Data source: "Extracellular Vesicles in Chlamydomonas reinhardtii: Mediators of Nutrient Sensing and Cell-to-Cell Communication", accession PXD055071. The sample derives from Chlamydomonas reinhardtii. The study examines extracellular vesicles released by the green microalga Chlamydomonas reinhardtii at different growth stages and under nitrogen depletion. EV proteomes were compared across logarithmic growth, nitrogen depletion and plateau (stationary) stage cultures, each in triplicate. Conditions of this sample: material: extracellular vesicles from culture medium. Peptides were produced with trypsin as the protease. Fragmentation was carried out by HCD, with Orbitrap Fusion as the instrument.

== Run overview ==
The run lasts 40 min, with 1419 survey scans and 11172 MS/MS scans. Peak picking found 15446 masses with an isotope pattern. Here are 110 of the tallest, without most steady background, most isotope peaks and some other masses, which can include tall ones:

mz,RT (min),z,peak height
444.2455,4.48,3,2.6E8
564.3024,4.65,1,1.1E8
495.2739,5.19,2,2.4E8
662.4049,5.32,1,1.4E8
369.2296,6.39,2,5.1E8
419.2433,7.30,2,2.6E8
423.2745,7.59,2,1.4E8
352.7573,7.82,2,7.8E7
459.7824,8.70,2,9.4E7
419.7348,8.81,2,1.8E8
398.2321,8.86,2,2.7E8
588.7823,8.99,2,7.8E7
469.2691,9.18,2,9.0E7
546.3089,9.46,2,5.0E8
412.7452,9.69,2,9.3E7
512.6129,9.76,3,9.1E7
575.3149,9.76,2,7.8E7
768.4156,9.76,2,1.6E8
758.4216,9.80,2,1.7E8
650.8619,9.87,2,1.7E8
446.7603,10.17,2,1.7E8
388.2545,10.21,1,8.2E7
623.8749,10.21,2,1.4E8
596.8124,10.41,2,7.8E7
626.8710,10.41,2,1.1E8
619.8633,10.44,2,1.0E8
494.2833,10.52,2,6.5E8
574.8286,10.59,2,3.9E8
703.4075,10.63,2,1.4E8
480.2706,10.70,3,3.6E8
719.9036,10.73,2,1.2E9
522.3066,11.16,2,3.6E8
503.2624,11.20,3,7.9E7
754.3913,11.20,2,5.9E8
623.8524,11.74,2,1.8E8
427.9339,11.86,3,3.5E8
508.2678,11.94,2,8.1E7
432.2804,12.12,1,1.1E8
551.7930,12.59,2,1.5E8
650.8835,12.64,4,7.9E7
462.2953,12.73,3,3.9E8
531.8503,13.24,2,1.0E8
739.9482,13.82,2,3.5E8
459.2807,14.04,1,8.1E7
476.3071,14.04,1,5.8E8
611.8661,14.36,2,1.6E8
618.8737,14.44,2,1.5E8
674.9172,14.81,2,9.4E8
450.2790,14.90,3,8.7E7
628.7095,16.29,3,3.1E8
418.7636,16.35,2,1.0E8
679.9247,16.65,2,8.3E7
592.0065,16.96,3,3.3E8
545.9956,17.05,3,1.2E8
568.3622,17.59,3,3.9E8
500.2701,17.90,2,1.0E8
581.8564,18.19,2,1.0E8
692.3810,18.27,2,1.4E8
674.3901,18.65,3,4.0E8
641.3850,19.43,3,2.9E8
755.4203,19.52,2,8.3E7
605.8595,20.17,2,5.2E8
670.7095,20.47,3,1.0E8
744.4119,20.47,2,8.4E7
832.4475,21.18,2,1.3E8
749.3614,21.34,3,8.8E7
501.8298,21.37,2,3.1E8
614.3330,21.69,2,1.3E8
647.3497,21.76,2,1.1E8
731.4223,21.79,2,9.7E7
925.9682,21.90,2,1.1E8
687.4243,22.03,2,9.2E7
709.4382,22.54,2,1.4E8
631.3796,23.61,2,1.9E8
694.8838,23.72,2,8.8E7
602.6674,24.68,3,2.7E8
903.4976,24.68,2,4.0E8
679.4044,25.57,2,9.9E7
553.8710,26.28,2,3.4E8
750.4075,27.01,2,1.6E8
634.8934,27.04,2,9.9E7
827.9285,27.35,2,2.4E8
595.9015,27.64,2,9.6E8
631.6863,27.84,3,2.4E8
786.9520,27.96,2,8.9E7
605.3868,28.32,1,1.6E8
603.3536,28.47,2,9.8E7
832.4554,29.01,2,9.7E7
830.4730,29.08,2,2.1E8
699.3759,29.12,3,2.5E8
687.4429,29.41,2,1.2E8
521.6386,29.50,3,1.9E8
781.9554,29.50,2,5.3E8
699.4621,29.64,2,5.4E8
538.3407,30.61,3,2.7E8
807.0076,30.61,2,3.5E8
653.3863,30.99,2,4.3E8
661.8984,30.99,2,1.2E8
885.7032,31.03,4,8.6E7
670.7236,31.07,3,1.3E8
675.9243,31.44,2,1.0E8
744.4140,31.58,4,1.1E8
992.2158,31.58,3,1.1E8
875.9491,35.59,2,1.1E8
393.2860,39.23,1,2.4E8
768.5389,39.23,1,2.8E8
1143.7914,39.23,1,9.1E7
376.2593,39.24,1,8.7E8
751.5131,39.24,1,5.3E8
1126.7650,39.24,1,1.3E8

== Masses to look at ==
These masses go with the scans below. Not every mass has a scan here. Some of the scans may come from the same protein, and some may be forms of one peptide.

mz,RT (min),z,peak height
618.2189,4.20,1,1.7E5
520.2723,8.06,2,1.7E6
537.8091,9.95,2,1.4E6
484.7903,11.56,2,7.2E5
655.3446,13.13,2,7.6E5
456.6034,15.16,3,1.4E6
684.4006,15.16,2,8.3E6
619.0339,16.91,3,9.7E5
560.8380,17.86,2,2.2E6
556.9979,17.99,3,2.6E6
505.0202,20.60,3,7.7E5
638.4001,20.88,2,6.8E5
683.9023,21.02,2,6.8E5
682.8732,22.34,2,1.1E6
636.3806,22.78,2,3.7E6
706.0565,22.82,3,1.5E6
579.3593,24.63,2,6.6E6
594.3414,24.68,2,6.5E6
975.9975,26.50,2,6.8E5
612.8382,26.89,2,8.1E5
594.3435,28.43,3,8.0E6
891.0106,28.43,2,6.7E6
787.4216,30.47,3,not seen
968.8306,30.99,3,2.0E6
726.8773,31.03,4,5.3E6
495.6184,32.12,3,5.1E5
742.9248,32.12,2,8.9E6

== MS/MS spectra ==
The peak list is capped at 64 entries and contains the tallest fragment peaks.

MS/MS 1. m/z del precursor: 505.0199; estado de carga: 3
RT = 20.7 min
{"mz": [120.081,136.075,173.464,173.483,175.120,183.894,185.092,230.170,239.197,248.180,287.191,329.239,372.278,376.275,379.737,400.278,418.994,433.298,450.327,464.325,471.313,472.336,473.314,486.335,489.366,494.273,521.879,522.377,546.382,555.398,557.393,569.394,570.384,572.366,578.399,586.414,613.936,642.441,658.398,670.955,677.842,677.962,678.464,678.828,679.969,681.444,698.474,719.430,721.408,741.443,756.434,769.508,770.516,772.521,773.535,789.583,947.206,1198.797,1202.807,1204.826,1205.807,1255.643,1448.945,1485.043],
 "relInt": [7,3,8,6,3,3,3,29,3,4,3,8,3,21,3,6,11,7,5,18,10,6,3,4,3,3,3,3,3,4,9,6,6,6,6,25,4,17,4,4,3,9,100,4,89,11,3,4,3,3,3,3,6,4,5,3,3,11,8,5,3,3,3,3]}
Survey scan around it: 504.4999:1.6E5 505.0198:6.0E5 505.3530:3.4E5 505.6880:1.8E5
Annotated peaks:
mz,ion
230.170,cleaved tag
287.191,b1+
372.278,a2+
376.275,y1+
400.278,b2+
464.325,b5++
471.313,b3+
472.336,y4++
489.366,y2+
521.879,y5++
522.377,y5++ isotope
557.393,y6++
569.394,b7++
570.384,b4+
586.414,y3+
613.936,y7++
ID: [+229.1629]-GLAVK[+229.1629]PIK[+229.1629]
P(correct): 99%
Protein: procollagen-proline 4-dioxygenase (CHLRE_03g160200v5, A8J7D3)

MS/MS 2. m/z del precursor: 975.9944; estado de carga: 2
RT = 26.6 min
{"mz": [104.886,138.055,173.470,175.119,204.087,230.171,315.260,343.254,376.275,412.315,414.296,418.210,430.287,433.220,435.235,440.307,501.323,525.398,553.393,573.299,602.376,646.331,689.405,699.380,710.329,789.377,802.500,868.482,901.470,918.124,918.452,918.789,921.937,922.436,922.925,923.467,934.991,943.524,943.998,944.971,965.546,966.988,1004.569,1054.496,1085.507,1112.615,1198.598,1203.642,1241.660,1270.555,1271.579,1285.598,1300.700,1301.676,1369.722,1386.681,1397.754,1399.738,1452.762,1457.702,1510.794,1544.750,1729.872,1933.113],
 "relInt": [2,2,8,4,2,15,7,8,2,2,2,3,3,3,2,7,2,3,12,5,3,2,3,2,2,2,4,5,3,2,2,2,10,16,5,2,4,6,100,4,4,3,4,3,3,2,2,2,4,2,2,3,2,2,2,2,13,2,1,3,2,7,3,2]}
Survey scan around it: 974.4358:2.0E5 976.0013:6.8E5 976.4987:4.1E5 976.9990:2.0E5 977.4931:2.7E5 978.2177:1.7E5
Annotated peaks:
mz,ion
175.119,y1+
230.171,cleaved tag
315.260,a1+
343.254,b1+
418.210,y3-NH3+
430.287,b2+
435.235,y3+
501.323,b3+
602.376,b4+
646.331,y5-CH4SO+
689.405,b5+
710.329,y5+
922.436,y7-CH4SO+
943.998,p-CH4SO++
965.546,b7+
966.988,p-H2O++
1085.507,y8-CH4SO+
1112.615,b8+
1241.660,b9+
1369.722,b10+
1452.762,b11-CH4SO+
1457.702,y12-CH4SO+
ID: [+229.1629]-ISATSIYFEQM[+15.9949]PYR
P(correct): 99%
Protein: Serine hydroxymethyltransferase (shmt, Q8W4V3)

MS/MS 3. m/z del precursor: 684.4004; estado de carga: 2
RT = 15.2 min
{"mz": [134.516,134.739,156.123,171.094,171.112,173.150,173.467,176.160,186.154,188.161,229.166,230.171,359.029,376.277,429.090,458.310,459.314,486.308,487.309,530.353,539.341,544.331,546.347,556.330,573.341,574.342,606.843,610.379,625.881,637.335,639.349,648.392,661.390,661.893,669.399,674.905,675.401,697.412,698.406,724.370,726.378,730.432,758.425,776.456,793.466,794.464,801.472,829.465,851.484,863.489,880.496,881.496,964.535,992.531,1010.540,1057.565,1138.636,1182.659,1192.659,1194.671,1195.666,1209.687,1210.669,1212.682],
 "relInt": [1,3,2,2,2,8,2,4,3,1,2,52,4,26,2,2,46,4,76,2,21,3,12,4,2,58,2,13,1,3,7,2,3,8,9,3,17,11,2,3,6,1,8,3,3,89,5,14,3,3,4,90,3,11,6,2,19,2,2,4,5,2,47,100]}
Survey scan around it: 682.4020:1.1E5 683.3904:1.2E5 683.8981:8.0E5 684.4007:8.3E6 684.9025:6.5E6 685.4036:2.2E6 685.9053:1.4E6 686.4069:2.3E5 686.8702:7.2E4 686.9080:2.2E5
Annotated peaks:
mz,ion
230.171,cleaved tag
376.277,y1+
459.314,a3+
487.309,b3+
539.341,y2+
546.347,a4+
556.330,b4-H2O+
574.342,b4+
610.379,y3+
675.401,p-H2O++
697.412,y4+
730.432,a6+
758.425,b6+
776.456,y5-H2O+
794.464,y5+
801.472,a7+
829.465,b7+
863.489,y6-H2O+
881.496,y6+
964.535,a8+
992.531,b8+
ID: [+229.1629]-GSLSPSAYK[+229.1629]
P(correct): 99%
Protein: Cation/H+ exchanger domain-containing protein (CHLRE_01g034150v5, A0A2K3E6Y5)

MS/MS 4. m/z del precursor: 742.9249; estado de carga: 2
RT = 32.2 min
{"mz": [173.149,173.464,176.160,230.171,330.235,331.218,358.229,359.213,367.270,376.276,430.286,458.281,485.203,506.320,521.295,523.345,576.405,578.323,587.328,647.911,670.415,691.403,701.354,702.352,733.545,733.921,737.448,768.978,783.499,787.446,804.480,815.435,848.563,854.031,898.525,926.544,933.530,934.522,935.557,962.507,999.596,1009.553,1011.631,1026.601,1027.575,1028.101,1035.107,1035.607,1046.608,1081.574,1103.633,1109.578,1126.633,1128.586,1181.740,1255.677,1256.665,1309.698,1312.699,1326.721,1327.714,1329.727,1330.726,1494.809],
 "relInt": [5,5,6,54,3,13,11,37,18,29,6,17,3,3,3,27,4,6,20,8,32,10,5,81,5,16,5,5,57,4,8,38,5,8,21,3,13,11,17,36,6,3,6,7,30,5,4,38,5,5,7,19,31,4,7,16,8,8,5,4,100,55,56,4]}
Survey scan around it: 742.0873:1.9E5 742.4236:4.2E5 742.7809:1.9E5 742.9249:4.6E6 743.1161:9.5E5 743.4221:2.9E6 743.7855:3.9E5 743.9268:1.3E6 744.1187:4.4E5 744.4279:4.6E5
Annotated peaks:
mz,ion
230.171,cleaved tag
331.218,a1+
359.213,b1+
376.276,y1+
430.286,a2+
458.281,b2+
506.320,y2-NH3+
523.345,y2+
587.328,b3+
670.415,y3+
702.352,b4+
733.921,p-H2O++
783.499,y4+
787.446,a5+
815.435,b5+
898.525,y5+
962.507,b6+
1009.553,y6-H2O+
1027.575,y6+
1081.574,a7+
1109.578,b7+
1126.633,y7+
ID: [+229.1629]-EVEDLFFK[+229.1629]
P(correct): 99%
Protein: RRM domain-containing protein (CHLRE_01g026450v5, A8HQ72)

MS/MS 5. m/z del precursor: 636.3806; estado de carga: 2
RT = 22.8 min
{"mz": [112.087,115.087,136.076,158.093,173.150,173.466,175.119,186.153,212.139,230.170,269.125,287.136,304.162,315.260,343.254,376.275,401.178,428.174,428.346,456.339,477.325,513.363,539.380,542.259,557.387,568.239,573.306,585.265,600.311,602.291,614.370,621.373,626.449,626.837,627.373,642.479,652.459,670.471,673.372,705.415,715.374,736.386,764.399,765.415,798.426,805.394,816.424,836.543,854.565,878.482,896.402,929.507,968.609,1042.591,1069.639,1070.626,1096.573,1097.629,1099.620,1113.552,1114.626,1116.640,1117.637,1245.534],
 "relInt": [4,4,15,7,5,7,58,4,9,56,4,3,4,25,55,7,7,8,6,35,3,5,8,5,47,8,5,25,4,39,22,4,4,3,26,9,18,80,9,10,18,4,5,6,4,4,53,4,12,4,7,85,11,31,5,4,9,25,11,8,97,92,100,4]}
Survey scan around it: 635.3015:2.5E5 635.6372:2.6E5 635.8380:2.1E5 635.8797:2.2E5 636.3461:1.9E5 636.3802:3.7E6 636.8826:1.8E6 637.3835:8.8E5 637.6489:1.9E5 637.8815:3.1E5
Annotated peaks:
mz,ion
112.087,imm(R-NH3)
158.093,y1-NH3+
175.119,y1+
230.170,cleaved tag
287.136,y2-NH3+
304.162,y2+
315.260,a1+
343.254,b1+
401.178,y3-NH3+
428.346,a2+
456.339,b2+
539.380,b3-H2O+
557.387,b3+
585.265,y5-NH3+
602.291,y5+
627.373,p-H2O++
642.479,a4+
652.459,b4-H2O+
670.471,b4+
715.374,y6+
816.424,y7+
836.543,b6-H2O+
929.507,y8+
968.609,b7+
ID: [+229.1629]-LLTLPSNER
P(correct): 99%
Protein: Dynein alpha chain, flagellar outer arm (ODA11, Q39610)

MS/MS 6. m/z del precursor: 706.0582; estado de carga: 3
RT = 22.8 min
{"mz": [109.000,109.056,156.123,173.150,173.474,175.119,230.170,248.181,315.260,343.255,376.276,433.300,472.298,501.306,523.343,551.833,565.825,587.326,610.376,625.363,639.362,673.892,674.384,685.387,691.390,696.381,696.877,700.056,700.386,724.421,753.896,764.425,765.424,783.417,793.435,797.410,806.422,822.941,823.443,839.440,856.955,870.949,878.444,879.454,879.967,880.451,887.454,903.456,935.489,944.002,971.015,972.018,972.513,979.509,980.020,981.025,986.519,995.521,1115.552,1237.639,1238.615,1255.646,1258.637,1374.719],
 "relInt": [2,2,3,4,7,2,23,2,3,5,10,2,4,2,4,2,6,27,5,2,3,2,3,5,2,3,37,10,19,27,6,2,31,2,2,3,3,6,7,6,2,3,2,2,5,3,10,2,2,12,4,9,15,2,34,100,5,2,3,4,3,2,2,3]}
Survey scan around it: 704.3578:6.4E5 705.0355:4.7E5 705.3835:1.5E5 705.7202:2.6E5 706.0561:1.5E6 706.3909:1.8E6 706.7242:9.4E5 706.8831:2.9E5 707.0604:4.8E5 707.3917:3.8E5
Annotated peaks:
mz,ion
230.170,cleaved tag
315.260,a1+
343.255,b1+
376.276,y1+
472.298,b2+
501.306,b5++
523.343,y2+
565.825,b6++
587.326,b3+
610.376,y3+
639.362,b7++
696.877,b8++
700.056,p-H2O+++
700.386,p-NH3+++
724.421,y4+
753.896,b9++
765.424,y9++
797.410,b10++
822.941,y10++
823.443,y10++ isotope
839.440,y5+
870.949,b11++
878.444,y11-H2O++
887.454,y11++
986.519,y6+
1115.552,y7+
1374.719,b8-H2O+
ID: [+229.1629]-LEDGK[+229.1629]EFDNSFK[+229.1629]
P(correct): 99%
Protein: peptidylprolyl isomerase (CHLRE_11g478700v5, A8J740)

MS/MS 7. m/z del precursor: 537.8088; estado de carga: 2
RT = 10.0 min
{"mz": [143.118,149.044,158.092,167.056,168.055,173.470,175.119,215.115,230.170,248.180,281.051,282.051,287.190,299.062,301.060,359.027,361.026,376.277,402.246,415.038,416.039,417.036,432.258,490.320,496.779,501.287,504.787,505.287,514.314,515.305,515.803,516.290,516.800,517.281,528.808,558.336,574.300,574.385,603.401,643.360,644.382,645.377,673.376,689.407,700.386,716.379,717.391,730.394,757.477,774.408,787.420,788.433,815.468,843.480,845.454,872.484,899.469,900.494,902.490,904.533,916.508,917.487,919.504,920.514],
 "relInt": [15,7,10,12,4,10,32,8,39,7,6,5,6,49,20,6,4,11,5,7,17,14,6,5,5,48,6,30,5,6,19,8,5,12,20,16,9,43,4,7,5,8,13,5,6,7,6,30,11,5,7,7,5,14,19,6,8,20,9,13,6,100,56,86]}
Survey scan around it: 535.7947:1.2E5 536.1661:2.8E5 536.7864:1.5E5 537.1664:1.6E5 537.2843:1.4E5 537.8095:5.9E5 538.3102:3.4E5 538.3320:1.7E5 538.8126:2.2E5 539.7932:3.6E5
Annotated peaks:
mz,ion
158.092,y1-NH3+
175.119,y1+
215.115,y2-NH3+
230.170,cleaved tag
287.190,b1+
402.246,y4+
517.281,b3+
528.808,p-H2O++
558.336,y6+
574.300,b4+
645.377,a5+
673.376,b5+
730.394,b6+
788.433,y8+
843.480,b7+
900.494,b8+
ID: [+229.1629]-GTEGVGLGR
P(correct): 98%
Protein: Cation/H+ exchanger domain-containing protein (CHLRE_01g034150v5, A0A2K3E6Y5)

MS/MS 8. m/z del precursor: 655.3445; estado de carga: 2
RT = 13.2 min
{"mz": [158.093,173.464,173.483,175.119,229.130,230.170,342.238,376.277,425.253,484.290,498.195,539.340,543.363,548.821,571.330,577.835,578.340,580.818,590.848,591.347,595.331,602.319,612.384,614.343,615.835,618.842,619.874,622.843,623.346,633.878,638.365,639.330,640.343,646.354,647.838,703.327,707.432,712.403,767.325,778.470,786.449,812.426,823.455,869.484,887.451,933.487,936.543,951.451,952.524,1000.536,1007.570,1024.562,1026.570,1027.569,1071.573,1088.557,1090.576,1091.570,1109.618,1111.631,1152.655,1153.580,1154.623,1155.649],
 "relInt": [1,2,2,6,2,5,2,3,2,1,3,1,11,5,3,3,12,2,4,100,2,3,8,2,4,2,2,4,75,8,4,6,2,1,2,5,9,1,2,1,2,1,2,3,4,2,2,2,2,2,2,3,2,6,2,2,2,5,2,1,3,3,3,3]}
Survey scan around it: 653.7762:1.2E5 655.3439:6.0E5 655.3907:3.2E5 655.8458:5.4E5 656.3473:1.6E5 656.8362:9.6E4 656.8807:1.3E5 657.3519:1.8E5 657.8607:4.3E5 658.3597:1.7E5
Annotated peaks:
mz,ion
158.093,y1-NH3+
175.119,y1+
229.130,y2-NH3+
230.170,cleaved tag
543.363,y5+
623.346,p-CH4SO++
703.327,b4-CH4SO+
767.325,b4+
786.449,y7+
869.484,y8-CH4SO+
887.451,b6-CH4SO+
933.487,y8+
951.451,b6+
1000.536,b7-CH4SO+
1071.573,b8-CH4SO+
ID: [+229.1629]-M[+15.9949]M[+15.9949]QDLALAR
P(correct): 90%
Protein: PhoD-like phosphatase domain-containing protein (CHLRE_03g190900v5, A0A2K3DYB4)

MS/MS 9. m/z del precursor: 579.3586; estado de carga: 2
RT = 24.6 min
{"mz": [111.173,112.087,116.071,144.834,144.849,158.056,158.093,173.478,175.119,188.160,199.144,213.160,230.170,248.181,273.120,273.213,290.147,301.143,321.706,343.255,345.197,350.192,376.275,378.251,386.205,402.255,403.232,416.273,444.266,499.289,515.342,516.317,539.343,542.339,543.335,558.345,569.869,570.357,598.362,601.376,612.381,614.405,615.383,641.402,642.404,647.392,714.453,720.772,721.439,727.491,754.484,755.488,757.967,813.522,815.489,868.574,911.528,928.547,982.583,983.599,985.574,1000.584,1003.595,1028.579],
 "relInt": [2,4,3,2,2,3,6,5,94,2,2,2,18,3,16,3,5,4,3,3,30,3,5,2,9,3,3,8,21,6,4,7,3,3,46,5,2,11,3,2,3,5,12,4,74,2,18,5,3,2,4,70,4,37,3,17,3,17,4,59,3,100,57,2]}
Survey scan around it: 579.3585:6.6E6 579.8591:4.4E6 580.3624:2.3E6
Annotated peaks:
mz,ion
112.087,imm(R-NH3)
158.093,y1-NH3+
175.119,y1+
199.144,int(VV)
213.160,int(VL)
230.170,cleaved tag
273.120,y2-NH3+
290.147,y2+
345.197,b1+
386.205,y3-NH3+
403.232,y3+
416.273,a2+
444.266,b2+
499.289,y4-NH3+
515.342,a3+
516.317,y4+
543.335,b3+
570.357,p-H2O++
598.362,y5-NH3+
614.405,a4+
615.383,y5+
642.404,b4+
714.453,y6+
727.491,a5+
755.488,b5+
813.522,y7+
868.574,b6+
983.599,b7+
ID: [+229.1629]-DVVVLIDR
P(correct): 99%
Protein: Uridine 5'-monophosphate synthase (CHLRE_01g048950v5, A0A2K3E7W9)

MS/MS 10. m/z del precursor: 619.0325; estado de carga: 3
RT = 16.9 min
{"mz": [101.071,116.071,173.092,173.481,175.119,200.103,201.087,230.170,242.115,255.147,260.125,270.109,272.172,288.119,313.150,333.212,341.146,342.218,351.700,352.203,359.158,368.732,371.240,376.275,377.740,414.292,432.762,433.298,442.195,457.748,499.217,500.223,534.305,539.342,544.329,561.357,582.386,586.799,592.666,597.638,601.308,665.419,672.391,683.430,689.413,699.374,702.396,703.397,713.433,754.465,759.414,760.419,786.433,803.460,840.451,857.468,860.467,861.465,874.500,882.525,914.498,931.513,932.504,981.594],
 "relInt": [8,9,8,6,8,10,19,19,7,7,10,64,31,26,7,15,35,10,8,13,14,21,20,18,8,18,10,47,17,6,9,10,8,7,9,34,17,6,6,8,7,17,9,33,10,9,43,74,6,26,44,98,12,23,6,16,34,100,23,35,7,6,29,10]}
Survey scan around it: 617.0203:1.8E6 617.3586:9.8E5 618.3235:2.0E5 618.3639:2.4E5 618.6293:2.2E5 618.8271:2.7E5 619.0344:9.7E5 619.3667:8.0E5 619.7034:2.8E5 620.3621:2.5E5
Annotated peaks:
mz,ion
101.071,imm(Q)
230.170,cleaved tag
376.275,y1+
414.292,b2+
433.298,y2+
544.329,y3-NH3+
561.357,y3+
582.386,b4+
665.419,b5-H2O+
672.391,y4-NH3+
683.430,b5+
689.413,y4+
754.465,b6+
786.433,y5-NH3+
803.460,y5+
857.468,y6-NH3+
874.500,y6+
882.525,b7+
981.594,b8+
ID: [+229.1629]-ALPATAQVANQQGK[+229.1629]
P(correct): 99%
Protein: NADH:ubiquinone reductase (non-electrogenic) (CHLRE_19g750547v5, A0A2K3CNE3)

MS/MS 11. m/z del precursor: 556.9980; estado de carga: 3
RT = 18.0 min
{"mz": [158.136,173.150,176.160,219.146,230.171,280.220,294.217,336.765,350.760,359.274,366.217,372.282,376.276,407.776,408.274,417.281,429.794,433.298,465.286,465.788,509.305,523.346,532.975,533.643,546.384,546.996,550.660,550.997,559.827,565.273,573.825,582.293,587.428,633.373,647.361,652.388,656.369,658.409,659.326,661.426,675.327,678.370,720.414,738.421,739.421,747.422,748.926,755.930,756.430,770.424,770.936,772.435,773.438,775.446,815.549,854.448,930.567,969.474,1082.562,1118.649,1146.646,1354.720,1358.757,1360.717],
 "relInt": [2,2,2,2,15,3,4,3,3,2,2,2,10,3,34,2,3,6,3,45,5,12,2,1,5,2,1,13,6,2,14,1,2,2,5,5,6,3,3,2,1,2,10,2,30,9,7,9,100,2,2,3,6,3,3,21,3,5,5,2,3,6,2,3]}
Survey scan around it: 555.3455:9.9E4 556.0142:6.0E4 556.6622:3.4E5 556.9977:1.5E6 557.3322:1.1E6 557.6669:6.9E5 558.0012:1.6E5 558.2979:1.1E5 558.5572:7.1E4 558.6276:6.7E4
Annotated peaks:
mz,ion
230.171,cleaved tag
294.217,b1++
350.760,b2++
376.276,y1+
408.274,b3++
465.788,b4++
509.305,b5++
523.346,y2+
550.997,p-H2O+++
573.825,b6++
587.428,b1+
647.361,b7++
652.388,y3+
739.421,y4+
854.448,y5+
930.567,b4+
969.474,y6+
1082.562,y7+
1118.649,a6+
1146.646,b6+
ID: [+229.1629]-K[+229.1629]LDDSEFK[+229.1629]
P(correct): 99%
Protein: RRM domain-containing protein (CHLRE_01g026450v5, A8HQ72)

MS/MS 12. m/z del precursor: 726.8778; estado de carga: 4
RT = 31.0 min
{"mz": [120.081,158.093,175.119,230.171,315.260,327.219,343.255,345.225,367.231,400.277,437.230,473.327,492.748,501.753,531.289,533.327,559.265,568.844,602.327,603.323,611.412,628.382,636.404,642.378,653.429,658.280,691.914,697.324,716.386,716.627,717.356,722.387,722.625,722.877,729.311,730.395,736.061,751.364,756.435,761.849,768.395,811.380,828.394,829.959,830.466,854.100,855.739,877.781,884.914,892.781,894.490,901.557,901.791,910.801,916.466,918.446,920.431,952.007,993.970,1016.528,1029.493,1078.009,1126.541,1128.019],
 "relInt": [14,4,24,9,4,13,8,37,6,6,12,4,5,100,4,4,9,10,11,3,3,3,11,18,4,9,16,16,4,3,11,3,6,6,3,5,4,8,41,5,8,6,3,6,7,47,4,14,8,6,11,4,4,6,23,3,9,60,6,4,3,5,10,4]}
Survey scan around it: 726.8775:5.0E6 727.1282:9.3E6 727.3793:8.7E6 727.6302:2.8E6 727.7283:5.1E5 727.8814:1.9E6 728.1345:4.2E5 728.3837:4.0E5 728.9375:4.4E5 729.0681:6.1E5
Annotated peaks:
mz,ion
120.081,imm(F)
158.093,y1-NH3+
175.119,y1+
230.171,cleaved tag
315.260,a1+
327.219,b4++
343.255,b1+
345.225,y3+
367.231,b5-NH3++
400.277,b2+
437.230,y8++
492.748,y9-H2O++
501.753,y9++
531.289,y5+
533.327,b8++
559.265,y10++
568.844,b9++
602.327,y6+
636.404,b4-NH3+
642.378,b10++
653.429,b4+
691.914,b11++
697.324,y12++
717.356,y7+
722.625,p-NH3++++
722.877,p-NH3++++ isotope
751.364,y20+++
756.435,b12++
761.849,y13++
768.395,b18+++
811.380,y14++
829.959,b13++
830.466,b13++ isotope
854.100,b21+++
877.781,b22+++
884.914,y15++
894.490,b14++
901.557,b7-NH3+
910.801,b23+++
920.431,y16++
952.007,b15++
993.970,y17++
1016.528,b16++
1029.493,y18++
1078.009,y19++
1126.541,y20++
ID: [+229.1629]-IGPRPPAFAFVEFEDERDAADAVR
P(correct): 99%
Protein: RRM domain-containing protein (CHLRE_01g026450v5, A8HQ72)

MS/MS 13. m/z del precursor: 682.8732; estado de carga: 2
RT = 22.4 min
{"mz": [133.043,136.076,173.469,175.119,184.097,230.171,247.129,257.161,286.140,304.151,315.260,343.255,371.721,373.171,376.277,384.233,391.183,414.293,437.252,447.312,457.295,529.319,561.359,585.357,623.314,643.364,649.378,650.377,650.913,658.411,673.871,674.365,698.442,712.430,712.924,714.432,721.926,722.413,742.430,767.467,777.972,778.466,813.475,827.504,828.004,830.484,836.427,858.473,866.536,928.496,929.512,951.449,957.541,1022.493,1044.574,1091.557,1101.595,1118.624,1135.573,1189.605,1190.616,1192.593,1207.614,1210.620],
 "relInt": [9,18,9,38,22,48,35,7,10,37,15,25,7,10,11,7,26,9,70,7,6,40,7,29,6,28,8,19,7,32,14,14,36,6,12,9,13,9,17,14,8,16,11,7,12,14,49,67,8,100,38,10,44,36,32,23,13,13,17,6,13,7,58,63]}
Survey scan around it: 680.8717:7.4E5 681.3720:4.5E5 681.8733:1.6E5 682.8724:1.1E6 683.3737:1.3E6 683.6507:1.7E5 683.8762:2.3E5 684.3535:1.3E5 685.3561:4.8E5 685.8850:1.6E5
Annotated peaks:
mz,ion
136.076,imm(Y)
175.119,y1+
230.171,cleaved tag
257.161,y2-NH3+
286.140,int(VAD)
315.260,a1+
343.255,b1+
414.293,b2+
437.252,y3+
529.319,b3+
623.314,y5+
643.364,b4+
673.871,p-H2O++
674.365,p-NH3++
714.432,a5+
742.430,b5+
813.475,b6+
836.427,y7+
928.496,b7+
951.449,y8+
1022.493,y9+
1091.557,b8+
1190.616,b9+
ID: [+229.1629]-LADNVADYVR
P(correct): 99%
Protein: Uroporphyrinogen decarboxylase (CHLRE_11g467700v5, A8JC21)

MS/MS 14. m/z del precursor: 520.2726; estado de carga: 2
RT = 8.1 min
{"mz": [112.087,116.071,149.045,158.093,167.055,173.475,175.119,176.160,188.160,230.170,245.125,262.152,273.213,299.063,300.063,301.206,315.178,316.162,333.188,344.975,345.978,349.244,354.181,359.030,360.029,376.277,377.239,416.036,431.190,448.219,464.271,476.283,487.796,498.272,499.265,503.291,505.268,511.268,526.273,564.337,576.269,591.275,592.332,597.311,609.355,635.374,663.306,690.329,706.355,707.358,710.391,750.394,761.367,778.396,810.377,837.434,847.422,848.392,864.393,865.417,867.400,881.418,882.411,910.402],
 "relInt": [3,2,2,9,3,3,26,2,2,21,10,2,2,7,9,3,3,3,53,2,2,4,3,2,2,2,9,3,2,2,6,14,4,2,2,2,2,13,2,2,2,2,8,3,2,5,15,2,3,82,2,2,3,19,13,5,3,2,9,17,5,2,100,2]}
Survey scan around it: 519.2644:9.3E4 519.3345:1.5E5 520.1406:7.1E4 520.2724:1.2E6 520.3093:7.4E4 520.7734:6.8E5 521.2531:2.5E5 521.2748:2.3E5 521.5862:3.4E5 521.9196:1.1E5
Annotated peaks:
mz,ion
112.087,imm(R-NH3)
158.093,y1-NH3+
175.119,y1+
230.170,cleaved tag
245.125,y2-NH3+
262.152,y2+
315.178,y3-H2O+
316.162,y3-NH3+
333.188,y3+
349.244,a1+
377.239,b1+
431.190,y4-NH3+
448.219,y4+
464.271,b2+
511.268,p-H2O++
564.337,a3+
576.269,y5+
592.332,b3+
663.306,y6+
690.329,b4-NH3+
707.358,b4+
750.394,a5+
761.367,b5-NH3+
778.396,b5+
847.422,b6-H2O+
848.392,b6-NH3+
ID: [+229.1629]-FSQDASR
P(correct): 99%
Protein: Serine hydroxymethyltransferase (shmt, Q8W4V3)

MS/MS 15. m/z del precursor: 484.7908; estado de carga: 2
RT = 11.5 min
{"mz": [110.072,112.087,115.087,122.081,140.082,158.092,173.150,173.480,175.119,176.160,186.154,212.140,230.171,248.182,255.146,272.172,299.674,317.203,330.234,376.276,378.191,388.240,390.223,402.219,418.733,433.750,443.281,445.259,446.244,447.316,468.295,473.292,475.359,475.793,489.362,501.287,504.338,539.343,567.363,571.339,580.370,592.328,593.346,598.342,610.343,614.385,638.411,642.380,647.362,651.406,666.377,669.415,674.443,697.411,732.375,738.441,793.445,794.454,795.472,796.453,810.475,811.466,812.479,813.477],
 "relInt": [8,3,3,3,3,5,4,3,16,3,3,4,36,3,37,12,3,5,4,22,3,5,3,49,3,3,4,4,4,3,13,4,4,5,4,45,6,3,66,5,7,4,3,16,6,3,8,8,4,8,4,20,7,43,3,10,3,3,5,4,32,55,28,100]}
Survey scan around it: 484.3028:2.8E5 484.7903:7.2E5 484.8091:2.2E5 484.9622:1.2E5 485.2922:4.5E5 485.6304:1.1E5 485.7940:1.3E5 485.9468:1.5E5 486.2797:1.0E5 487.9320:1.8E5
Annotated peaks:
mz,ion
112.087,imm(R-NH3)
158.092,y1-NH3+
175.119,y1+
230.171,cleaved tag
255.146,y2-NH3+
272.172,y2+
402.219,b2+
468.295,y4+
473.292,a3+
501.287,b3+
567.363,y5+
598.342,b4+
669.415,a5+
697.411,b5+
794.454,b6+
ID: [+229.1629]-GDVPVPR
P(correct): 95%
Protein: Dynein alpha chain, flagellar outer arm (ODA11, Q39610)

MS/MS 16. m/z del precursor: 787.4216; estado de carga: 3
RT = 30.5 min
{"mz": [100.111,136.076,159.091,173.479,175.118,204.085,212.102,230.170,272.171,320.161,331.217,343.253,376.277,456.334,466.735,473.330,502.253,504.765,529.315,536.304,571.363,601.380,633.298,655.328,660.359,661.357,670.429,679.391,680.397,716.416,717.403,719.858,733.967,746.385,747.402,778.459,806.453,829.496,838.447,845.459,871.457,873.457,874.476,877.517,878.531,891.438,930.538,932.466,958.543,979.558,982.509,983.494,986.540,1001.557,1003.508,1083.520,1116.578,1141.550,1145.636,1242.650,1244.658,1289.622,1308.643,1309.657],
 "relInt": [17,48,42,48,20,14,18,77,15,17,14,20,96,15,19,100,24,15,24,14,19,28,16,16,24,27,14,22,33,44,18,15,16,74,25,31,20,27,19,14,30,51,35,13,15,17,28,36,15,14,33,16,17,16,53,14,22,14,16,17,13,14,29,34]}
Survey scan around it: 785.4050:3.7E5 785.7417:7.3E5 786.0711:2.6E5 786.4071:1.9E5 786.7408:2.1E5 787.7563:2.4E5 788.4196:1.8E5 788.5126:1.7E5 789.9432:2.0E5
Annotated peaks:
mz,ion
159.091,imm(W)
230.170,cleaved tag
376.277,y1+
473.330,y2+
601.380,y3+
633.298,b5+
679.391,y11++
716.416,y4+
746.385,b6+
829.496,y5+
930.538,y6+
932.466,b7+
1003.508,b8+
1116.578,b9+
1244.658,y10+
ID: [+229.1629]-GSDGSIWALGDAATIDQPK[+229.1629]
P(correct): 99%
Protein: NADH:ubiquinone reductase (non-electrogenic) (CHLRE_19g750547v5, A0A2K3CNE3)

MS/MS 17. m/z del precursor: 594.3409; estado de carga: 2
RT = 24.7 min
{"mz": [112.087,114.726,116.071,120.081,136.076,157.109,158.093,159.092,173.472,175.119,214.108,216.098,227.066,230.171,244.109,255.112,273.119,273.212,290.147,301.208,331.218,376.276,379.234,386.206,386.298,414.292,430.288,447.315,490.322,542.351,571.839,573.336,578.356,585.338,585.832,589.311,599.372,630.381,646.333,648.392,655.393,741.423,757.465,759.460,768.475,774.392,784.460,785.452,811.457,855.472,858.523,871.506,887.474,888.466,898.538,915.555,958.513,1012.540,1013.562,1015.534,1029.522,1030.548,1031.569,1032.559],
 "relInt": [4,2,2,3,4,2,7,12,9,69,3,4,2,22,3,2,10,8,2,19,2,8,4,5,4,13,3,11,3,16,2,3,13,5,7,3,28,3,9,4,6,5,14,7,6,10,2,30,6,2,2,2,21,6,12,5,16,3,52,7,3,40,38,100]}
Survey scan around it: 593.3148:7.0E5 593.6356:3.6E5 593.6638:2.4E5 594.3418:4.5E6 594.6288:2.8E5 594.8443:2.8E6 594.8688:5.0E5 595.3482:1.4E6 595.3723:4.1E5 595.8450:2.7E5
Annotated peaks:
mz,ion
112.087,imm(R-NH3)
157.109,y1-H2O+
158.093,y1-NH3+
159.092,imm(W)
175.119,y1+
230.171,cleaved tag
244.109,int(GW)
273.119,y2-NH3+
273.212,a1+
290.147,y2+
301.208,b1+
386.206,y3-NH3+
386.298,a2+
414.292,b2+
542.351,b3+
585.338,p-H2O++
585.832,p-NH3++
589.311,y4+
599.372,b4+
646.333,y5+
774.392,y6+
785.452,b5+
887.474,y7+
898.538,b6+
1013.562,b7+
ID: [+229.1629]-ALQGWLDR
P(correct): 99%
Protein: Uncharacterized protein (CHLRE_07g351050v5, A0A2K3DLC5)

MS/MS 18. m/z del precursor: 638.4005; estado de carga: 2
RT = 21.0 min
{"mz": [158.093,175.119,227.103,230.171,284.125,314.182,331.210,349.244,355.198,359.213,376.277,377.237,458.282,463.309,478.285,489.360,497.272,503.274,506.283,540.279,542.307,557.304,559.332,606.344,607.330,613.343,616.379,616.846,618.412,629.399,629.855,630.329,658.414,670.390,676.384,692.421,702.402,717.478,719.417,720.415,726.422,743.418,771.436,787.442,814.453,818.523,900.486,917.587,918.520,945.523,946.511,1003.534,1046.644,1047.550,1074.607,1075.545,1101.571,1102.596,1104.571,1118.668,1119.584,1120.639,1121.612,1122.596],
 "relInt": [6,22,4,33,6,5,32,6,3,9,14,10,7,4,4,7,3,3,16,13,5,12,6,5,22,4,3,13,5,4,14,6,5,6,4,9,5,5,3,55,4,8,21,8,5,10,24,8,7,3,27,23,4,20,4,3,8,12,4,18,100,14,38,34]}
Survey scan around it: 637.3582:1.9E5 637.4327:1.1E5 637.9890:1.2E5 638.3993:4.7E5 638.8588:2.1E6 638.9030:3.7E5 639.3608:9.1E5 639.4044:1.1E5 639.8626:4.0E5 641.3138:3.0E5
Annotated peaks:
mz,ion
230.171,cleaved tag
359.213,b1+
376.277,y1+
458.282,b2+
489.360,y2+
559.332,b3+
618.412,y3+
629.399,p-H2O++
717.478,y4+
787.442,b5+
818.523,y5+
917.587,y6+
ID: [+229.1629]-EVTVELK[+229.1629]
P(correct): 90%
Protein: Sm-like protein LSM2 (CHLRE_10g441950v5, A8IIA2)
Likely interfering peptide: [+229.1629]-FETLPEGVR [z=2] - y1+ 175.119, y3+ 331.210, b2+ 506.283, y5+ 557.304, b3+ 607.330, y6+ 670.390, b4+ 720.415, y7+ 771.436, y8+ 900.486, b6+ 946.511, b7+ 1003.534, b8+ 1102.596

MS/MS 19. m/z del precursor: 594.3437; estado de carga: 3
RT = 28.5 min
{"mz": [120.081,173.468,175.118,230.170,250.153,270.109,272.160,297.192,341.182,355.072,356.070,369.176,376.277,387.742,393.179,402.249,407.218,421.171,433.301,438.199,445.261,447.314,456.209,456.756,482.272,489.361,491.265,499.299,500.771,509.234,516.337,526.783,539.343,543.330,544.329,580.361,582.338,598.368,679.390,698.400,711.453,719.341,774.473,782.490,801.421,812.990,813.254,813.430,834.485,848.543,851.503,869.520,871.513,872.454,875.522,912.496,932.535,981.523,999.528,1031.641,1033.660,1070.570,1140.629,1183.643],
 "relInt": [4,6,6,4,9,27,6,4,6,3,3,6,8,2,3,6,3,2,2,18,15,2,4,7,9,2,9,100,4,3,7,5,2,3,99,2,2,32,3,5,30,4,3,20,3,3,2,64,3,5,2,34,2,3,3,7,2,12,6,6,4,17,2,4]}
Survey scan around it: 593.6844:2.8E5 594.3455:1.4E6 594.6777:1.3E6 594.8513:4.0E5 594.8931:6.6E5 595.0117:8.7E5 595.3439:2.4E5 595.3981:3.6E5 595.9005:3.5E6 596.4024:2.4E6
Annotated peaks:
mz,ion
175.118,y1+
230.170,cleaved tag
250.153,y5++
270.109,int(PGD)
272.160,int(SAL)
369.176,int(VPGD)
402.249,y4+
445.261,b2+
456.209,int(PGDVS)
482.272,y5-NH3+
499.299,y5+
516.337,a3+
544.329,b3+
598.368,y6+
698.400,b5+
711.453,y7+
782.490,y8+
813.430,b6+
851.503,y9-H2O+
869.520,y9+
912.496,b7+
981.523,b8-H2O+
999.528,b8+
1070.570,b9+
1140.629,y12+
1183.643,b10+
ID: [+229.1629]-NTVPGDVSALVPGGLR
P(correct): 99%
Protein: Serine hydroxymethyltransferase (shmt, Q8W4V3)

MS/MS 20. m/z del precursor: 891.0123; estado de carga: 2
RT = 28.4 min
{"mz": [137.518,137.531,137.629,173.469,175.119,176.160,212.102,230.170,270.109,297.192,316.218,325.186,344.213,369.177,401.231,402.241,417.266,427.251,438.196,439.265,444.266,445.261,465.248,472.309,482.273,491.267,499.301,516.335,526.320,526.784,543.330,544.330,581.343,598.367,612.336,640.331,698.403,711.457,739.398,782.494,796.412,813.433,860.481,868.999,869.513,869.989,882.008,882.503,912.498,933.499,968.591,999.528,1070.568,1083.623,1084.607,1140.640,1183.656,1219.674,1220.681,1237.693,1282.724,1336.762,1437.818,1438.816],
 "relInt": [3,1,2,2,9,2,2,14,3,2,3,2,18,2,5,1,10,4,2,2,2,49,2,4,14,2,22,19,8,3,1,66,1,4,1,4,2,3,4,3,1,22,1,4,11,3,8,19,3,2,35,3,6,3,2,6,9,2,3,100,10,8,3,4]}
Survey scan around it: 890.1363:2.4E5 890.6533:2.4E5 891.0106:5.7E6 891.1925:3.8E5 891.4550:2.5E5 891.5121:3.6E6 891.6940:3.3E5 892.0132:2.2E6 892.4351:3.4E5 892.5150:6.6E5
Same neutral mass as scan 19, in a different charge state and at about the same time. Shared peaks include scan 19's y1+, y4+, y5+, y6+, y7+, y8+, y9+ and y12+.
Annotated peaks:
mz,ion
175.119,y1+
212.102,int(PGG)
230.170,cleaved tag
270.109,int(PGD)
316.218,a1+
325.186,int(PGGL)
344.213,b1+
369.177,int(VPGD)
402.241,y4+
417.266,a2+
427.251,b2-H2O+
445.261,b2+
482.273,y5-NH3+
499.301,y5+
516.335,a3+
526.320,b3-H2O+
544.330,b3+
581.343,y6-NH3+
598.367,y6+
698.403,b5+
711.457,y7+
782.494,y8+
796.412,b6-NH3+
813.433,b6+
869.513,y9+
882.008,p-H2O++
882.503,p-NH3++
912.498,b7+
968.591,y10+
999.528,b8+
1070.568,b9+
1083.623,y11+
1140.640,y12+
1183.656,b10+
1219.674,y13-H2O+
1237.693,y13+
1282.724,b11+
1336.762,y14+
1437.818,y15+
1438.816,y15+ isotope
ID: [+229.1629]-NTVPGDVSALVPGGLR
P(correct): 99%
Protein: Serine hydroxymethyltransferase (shmt, Q8W4V3)

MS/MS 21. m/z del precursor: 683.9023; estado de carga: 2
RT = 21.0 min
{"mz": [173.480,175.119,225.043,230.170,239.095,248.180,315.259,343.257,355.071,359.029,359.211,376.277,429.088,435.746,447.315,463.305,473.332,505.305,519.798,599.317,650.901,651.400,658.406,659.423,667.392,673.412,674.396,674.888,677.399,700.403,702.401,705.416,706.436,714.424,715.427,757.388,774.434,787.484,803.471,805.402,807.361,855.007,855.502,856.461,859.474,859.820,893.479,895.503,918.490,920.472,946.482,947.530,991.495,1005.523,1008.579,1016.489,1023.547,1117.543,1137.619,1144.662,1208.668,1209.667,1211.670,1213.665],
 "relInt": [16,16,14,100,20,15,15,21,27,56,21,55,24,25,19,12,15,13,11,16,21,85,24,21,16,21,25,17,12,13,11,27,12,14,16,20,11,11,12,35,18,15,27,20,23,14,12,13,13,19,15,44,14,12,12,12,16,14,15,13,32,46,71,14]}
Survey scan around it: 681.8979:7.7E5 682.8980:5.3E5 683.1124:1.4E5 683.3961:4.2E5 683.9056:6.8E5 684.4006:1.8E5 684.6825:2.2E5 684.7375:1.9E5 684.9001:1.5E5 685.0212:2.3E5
Annotated peaks:
mz,ion
230.170,cleaved tag
359.211,b1+
376.277,y1+
447.315,y2+
674.396,a4+
674.888,p-H2O++
702.401,b4+
895.503,y6+
1008.579,y7+
ID: [+229.1629]-EIETFAAK[+229.1629]
P(correct): 90%
Protein: Dynein alpha chain, flagellar outer arm (ODA11, Q39610)

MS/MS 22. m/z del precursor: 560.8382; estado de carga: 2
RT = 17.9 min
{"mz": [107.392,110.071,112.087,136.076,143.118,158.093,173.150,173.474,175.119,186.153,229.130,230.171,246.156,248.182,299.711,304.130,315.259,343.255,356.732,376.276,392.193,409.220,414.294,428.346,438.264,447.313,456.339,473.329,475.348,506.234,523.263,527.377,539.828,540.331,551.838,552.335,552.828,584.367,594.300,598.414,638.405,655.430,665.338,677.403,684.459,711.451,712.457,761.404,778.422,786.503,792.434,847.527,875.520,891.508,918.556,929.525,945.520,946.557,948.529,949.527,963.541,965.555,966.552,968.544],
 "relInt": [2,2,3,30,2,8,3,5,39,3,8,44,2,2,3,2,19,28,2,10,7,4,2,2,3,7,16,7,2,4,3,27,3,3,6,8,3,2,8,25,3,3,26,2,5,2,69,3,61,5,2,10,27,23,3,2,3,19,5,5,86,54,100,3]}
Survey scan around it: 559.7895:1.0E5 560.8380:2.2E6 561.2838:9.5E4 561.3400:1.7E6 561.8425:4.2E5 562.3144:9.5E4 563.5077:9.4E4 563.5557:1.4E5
Annotated peaks:
mz,ion
112.087,imm(R-NH3)
136.076,imm(Y)
158.093,y1-NH3+
175.119,y1+
229.130,y2-NH3+
230.171,cleaved tag
246.156,y2+
315.259,a1+
343.255,b1+
392.193,y3-NH3+
409.220,y3+
428.346,a2+
456.339,b2+
506.234,y4-NH3+
523.263,y4+
527.377,b3+
551.838,p-H2O++
552.335,p-H2O++ isotope
594.300,y5+
598.414,b4+
665.338,y6+
684.459,a5+
712.457,b5+
778.422,y7+
847.527,a6+
875.520,b6+
918.556,a7+
929.525,b7-NH3+
946.557,b7+
ID: [+229.1629]-ILAANYAR
P(correct): 99%
Protein: CTP synthase (CHLRE_09g406050v5, A0A2K3DF88)

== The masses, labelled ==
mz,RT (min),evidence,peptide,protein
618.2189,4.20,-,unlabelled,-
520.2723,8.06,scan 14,[+229.1629]-FSQDASR,shmt
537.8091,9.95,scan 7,[+229.1629]-GTEGVGLGR,Cation/H+ exchanger domain-containing protein (A0A2K3E6Y5)
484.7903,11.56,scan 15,[+229.1629]-GDVPVPR,ODA11
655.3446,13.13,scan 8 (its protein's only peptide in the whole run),[+229.1629]-M[+15.9949]M[+15.9949]QDLALAR,PhoD-like phosphatase domain-containing protein (A0A2K3DYB4) (rests on one peptide)
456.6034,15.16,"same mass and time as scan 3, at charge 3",[+229.1629]-GSLSPSAYK[+229.1629],Cation/H+ exchanger domain-containing protein (A0A2K3E6Y5)
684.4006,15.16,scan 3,[+229.1629]-GSLSPSAYK[+229.1629],Cation/H+ exchanger domain-containing protein (A0A2K3E6Y5)
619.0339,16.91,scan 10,[+229.1629]-ALPATAQVANQQGK[+229.1629],NADH:ubiquinone reductase (non-electrogenic) (A0A2K3CNE3)
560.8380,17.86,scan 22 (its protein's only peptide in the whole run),[+229.1629]-ILAANYAR,CTP synthase (A0A2K3DF88) (rests on one peptide)
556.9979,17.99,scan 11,[+229.1629]-K[+229.1629]LDDSEFK[+229.1629],RRM domain-containing protein (A8HQ72)
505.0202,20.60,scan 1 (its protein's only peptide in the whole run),[+229.1629]-GLAVK[+229.1629]PIK[+229.1629],procollagen-proline 4-dioxygenase (A8J7D3) (rests on one peptide)
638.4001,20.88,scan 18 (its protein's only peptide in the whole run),[+229.1629]-EVTVELK[+229.1629],Sm-like protein LSM2 (A8IIA2) (rests on one peptide)
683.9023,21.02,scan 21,[+229.1629]-EIETFAAK[+229.1629],ODA11
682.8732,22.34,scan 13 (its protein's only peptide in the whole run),[+229.1629]-LADNVADYVR,Uroporphyrinogen decarboxylase (A8JC21) (rests on one peptide)
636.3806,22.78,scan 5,[+229.1629]-LLTLPSNER,ODA11
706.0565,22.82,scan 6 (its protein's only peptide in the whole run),[+229.1629]-LEDGK[+229.1629]EFDNSFK[+229.1629],peptidylprolyl isomerase (A8J740) (rests on one peptide)
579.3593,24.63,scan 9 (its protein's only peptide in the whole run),[+229.1629]-DVVVLIDR,Uridine 5'-monophosphate synthase (A0A2K3E7W9) (rests on one peptide)
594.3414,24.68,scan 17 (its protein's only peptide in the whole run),[+229.1629]-ALQGWLDR,Uncharacterized protein (A0A2K3DLC5) (rests on one peptide)
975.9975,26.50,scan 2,[+229.1629]-ISATSIYFEQM[+15.9949]PYR,shmt
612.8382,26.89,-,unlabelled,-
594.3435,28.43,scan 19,[+229.1629]-NTVPGDVSALVPGGLR,shmt
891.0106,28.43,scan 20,[+229.1629]-NTVPGDVSALVPGGLR,shmt
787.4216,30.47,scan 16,[+229.1629]-GSDGSIWALGDAATIDQPK[+229.1629],NADH:ubiquinone reductase (non-electrogenic) (A0A2K3CNE3)
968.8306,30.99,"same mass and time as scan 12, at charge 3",[+229.1629]-IGPRPPAFAFVEFEDERDAADAVR,RRM domain-containing protein (A8HQ72)
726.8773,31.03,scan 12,[+229.1629]-IGPRPPAFAFVEFEDERDAADAVR,RRM domain-containing protein (A8HQ72)
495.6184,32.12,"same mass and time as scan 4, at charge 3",[+229.1629]-EVEDLFFK[+229.1629],RRM domain-containing protein (A8HQ72)
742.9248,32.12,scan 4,[+229.1629]-EVEDLFFK[+229.1629],RRM domain-containing protein (A8HQ72)

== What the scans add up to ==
- Scans 2, 14, 19 and 20: 3 peptides of Serine hydroxymethyltransferase (shmt, Q8W4V3). These scans cover residues 42-48, 195-208 and 422-437 of its 520 residues.
- Scans 3 and 7: 2 peptides of Cation/H+ exchanger domain-containing protein (CHLRE_01g034150v5, A0A2K3E6Y5). These scans cover residues 1512-1520 and 1580-1588 of its 2304 residues.
- Scans 4, 11 and 12: 3 peptides of RRM domain-containing protein (CHLRE_01g026450v5, A8HQ72). These scans cover residues 19-26, 37-60 and 225-232 of its 338 residues.
- Scans 5, 15 and 21: 3 peptides of Dynein alpha chain, flagellar outer arm (ODA11, Q39610). These scans cover residues 785-791, 1069-1076 and 2128-2136 of its 4499 residues.
- Scans 10 and 16: 2 peptides of NADH:ubiquinone reductase (non-electrogenic) (CHLRE_19g750547v5, A0A2K3CNE3). These scans cover residues 382-400 and 525-538 of its 635 residues.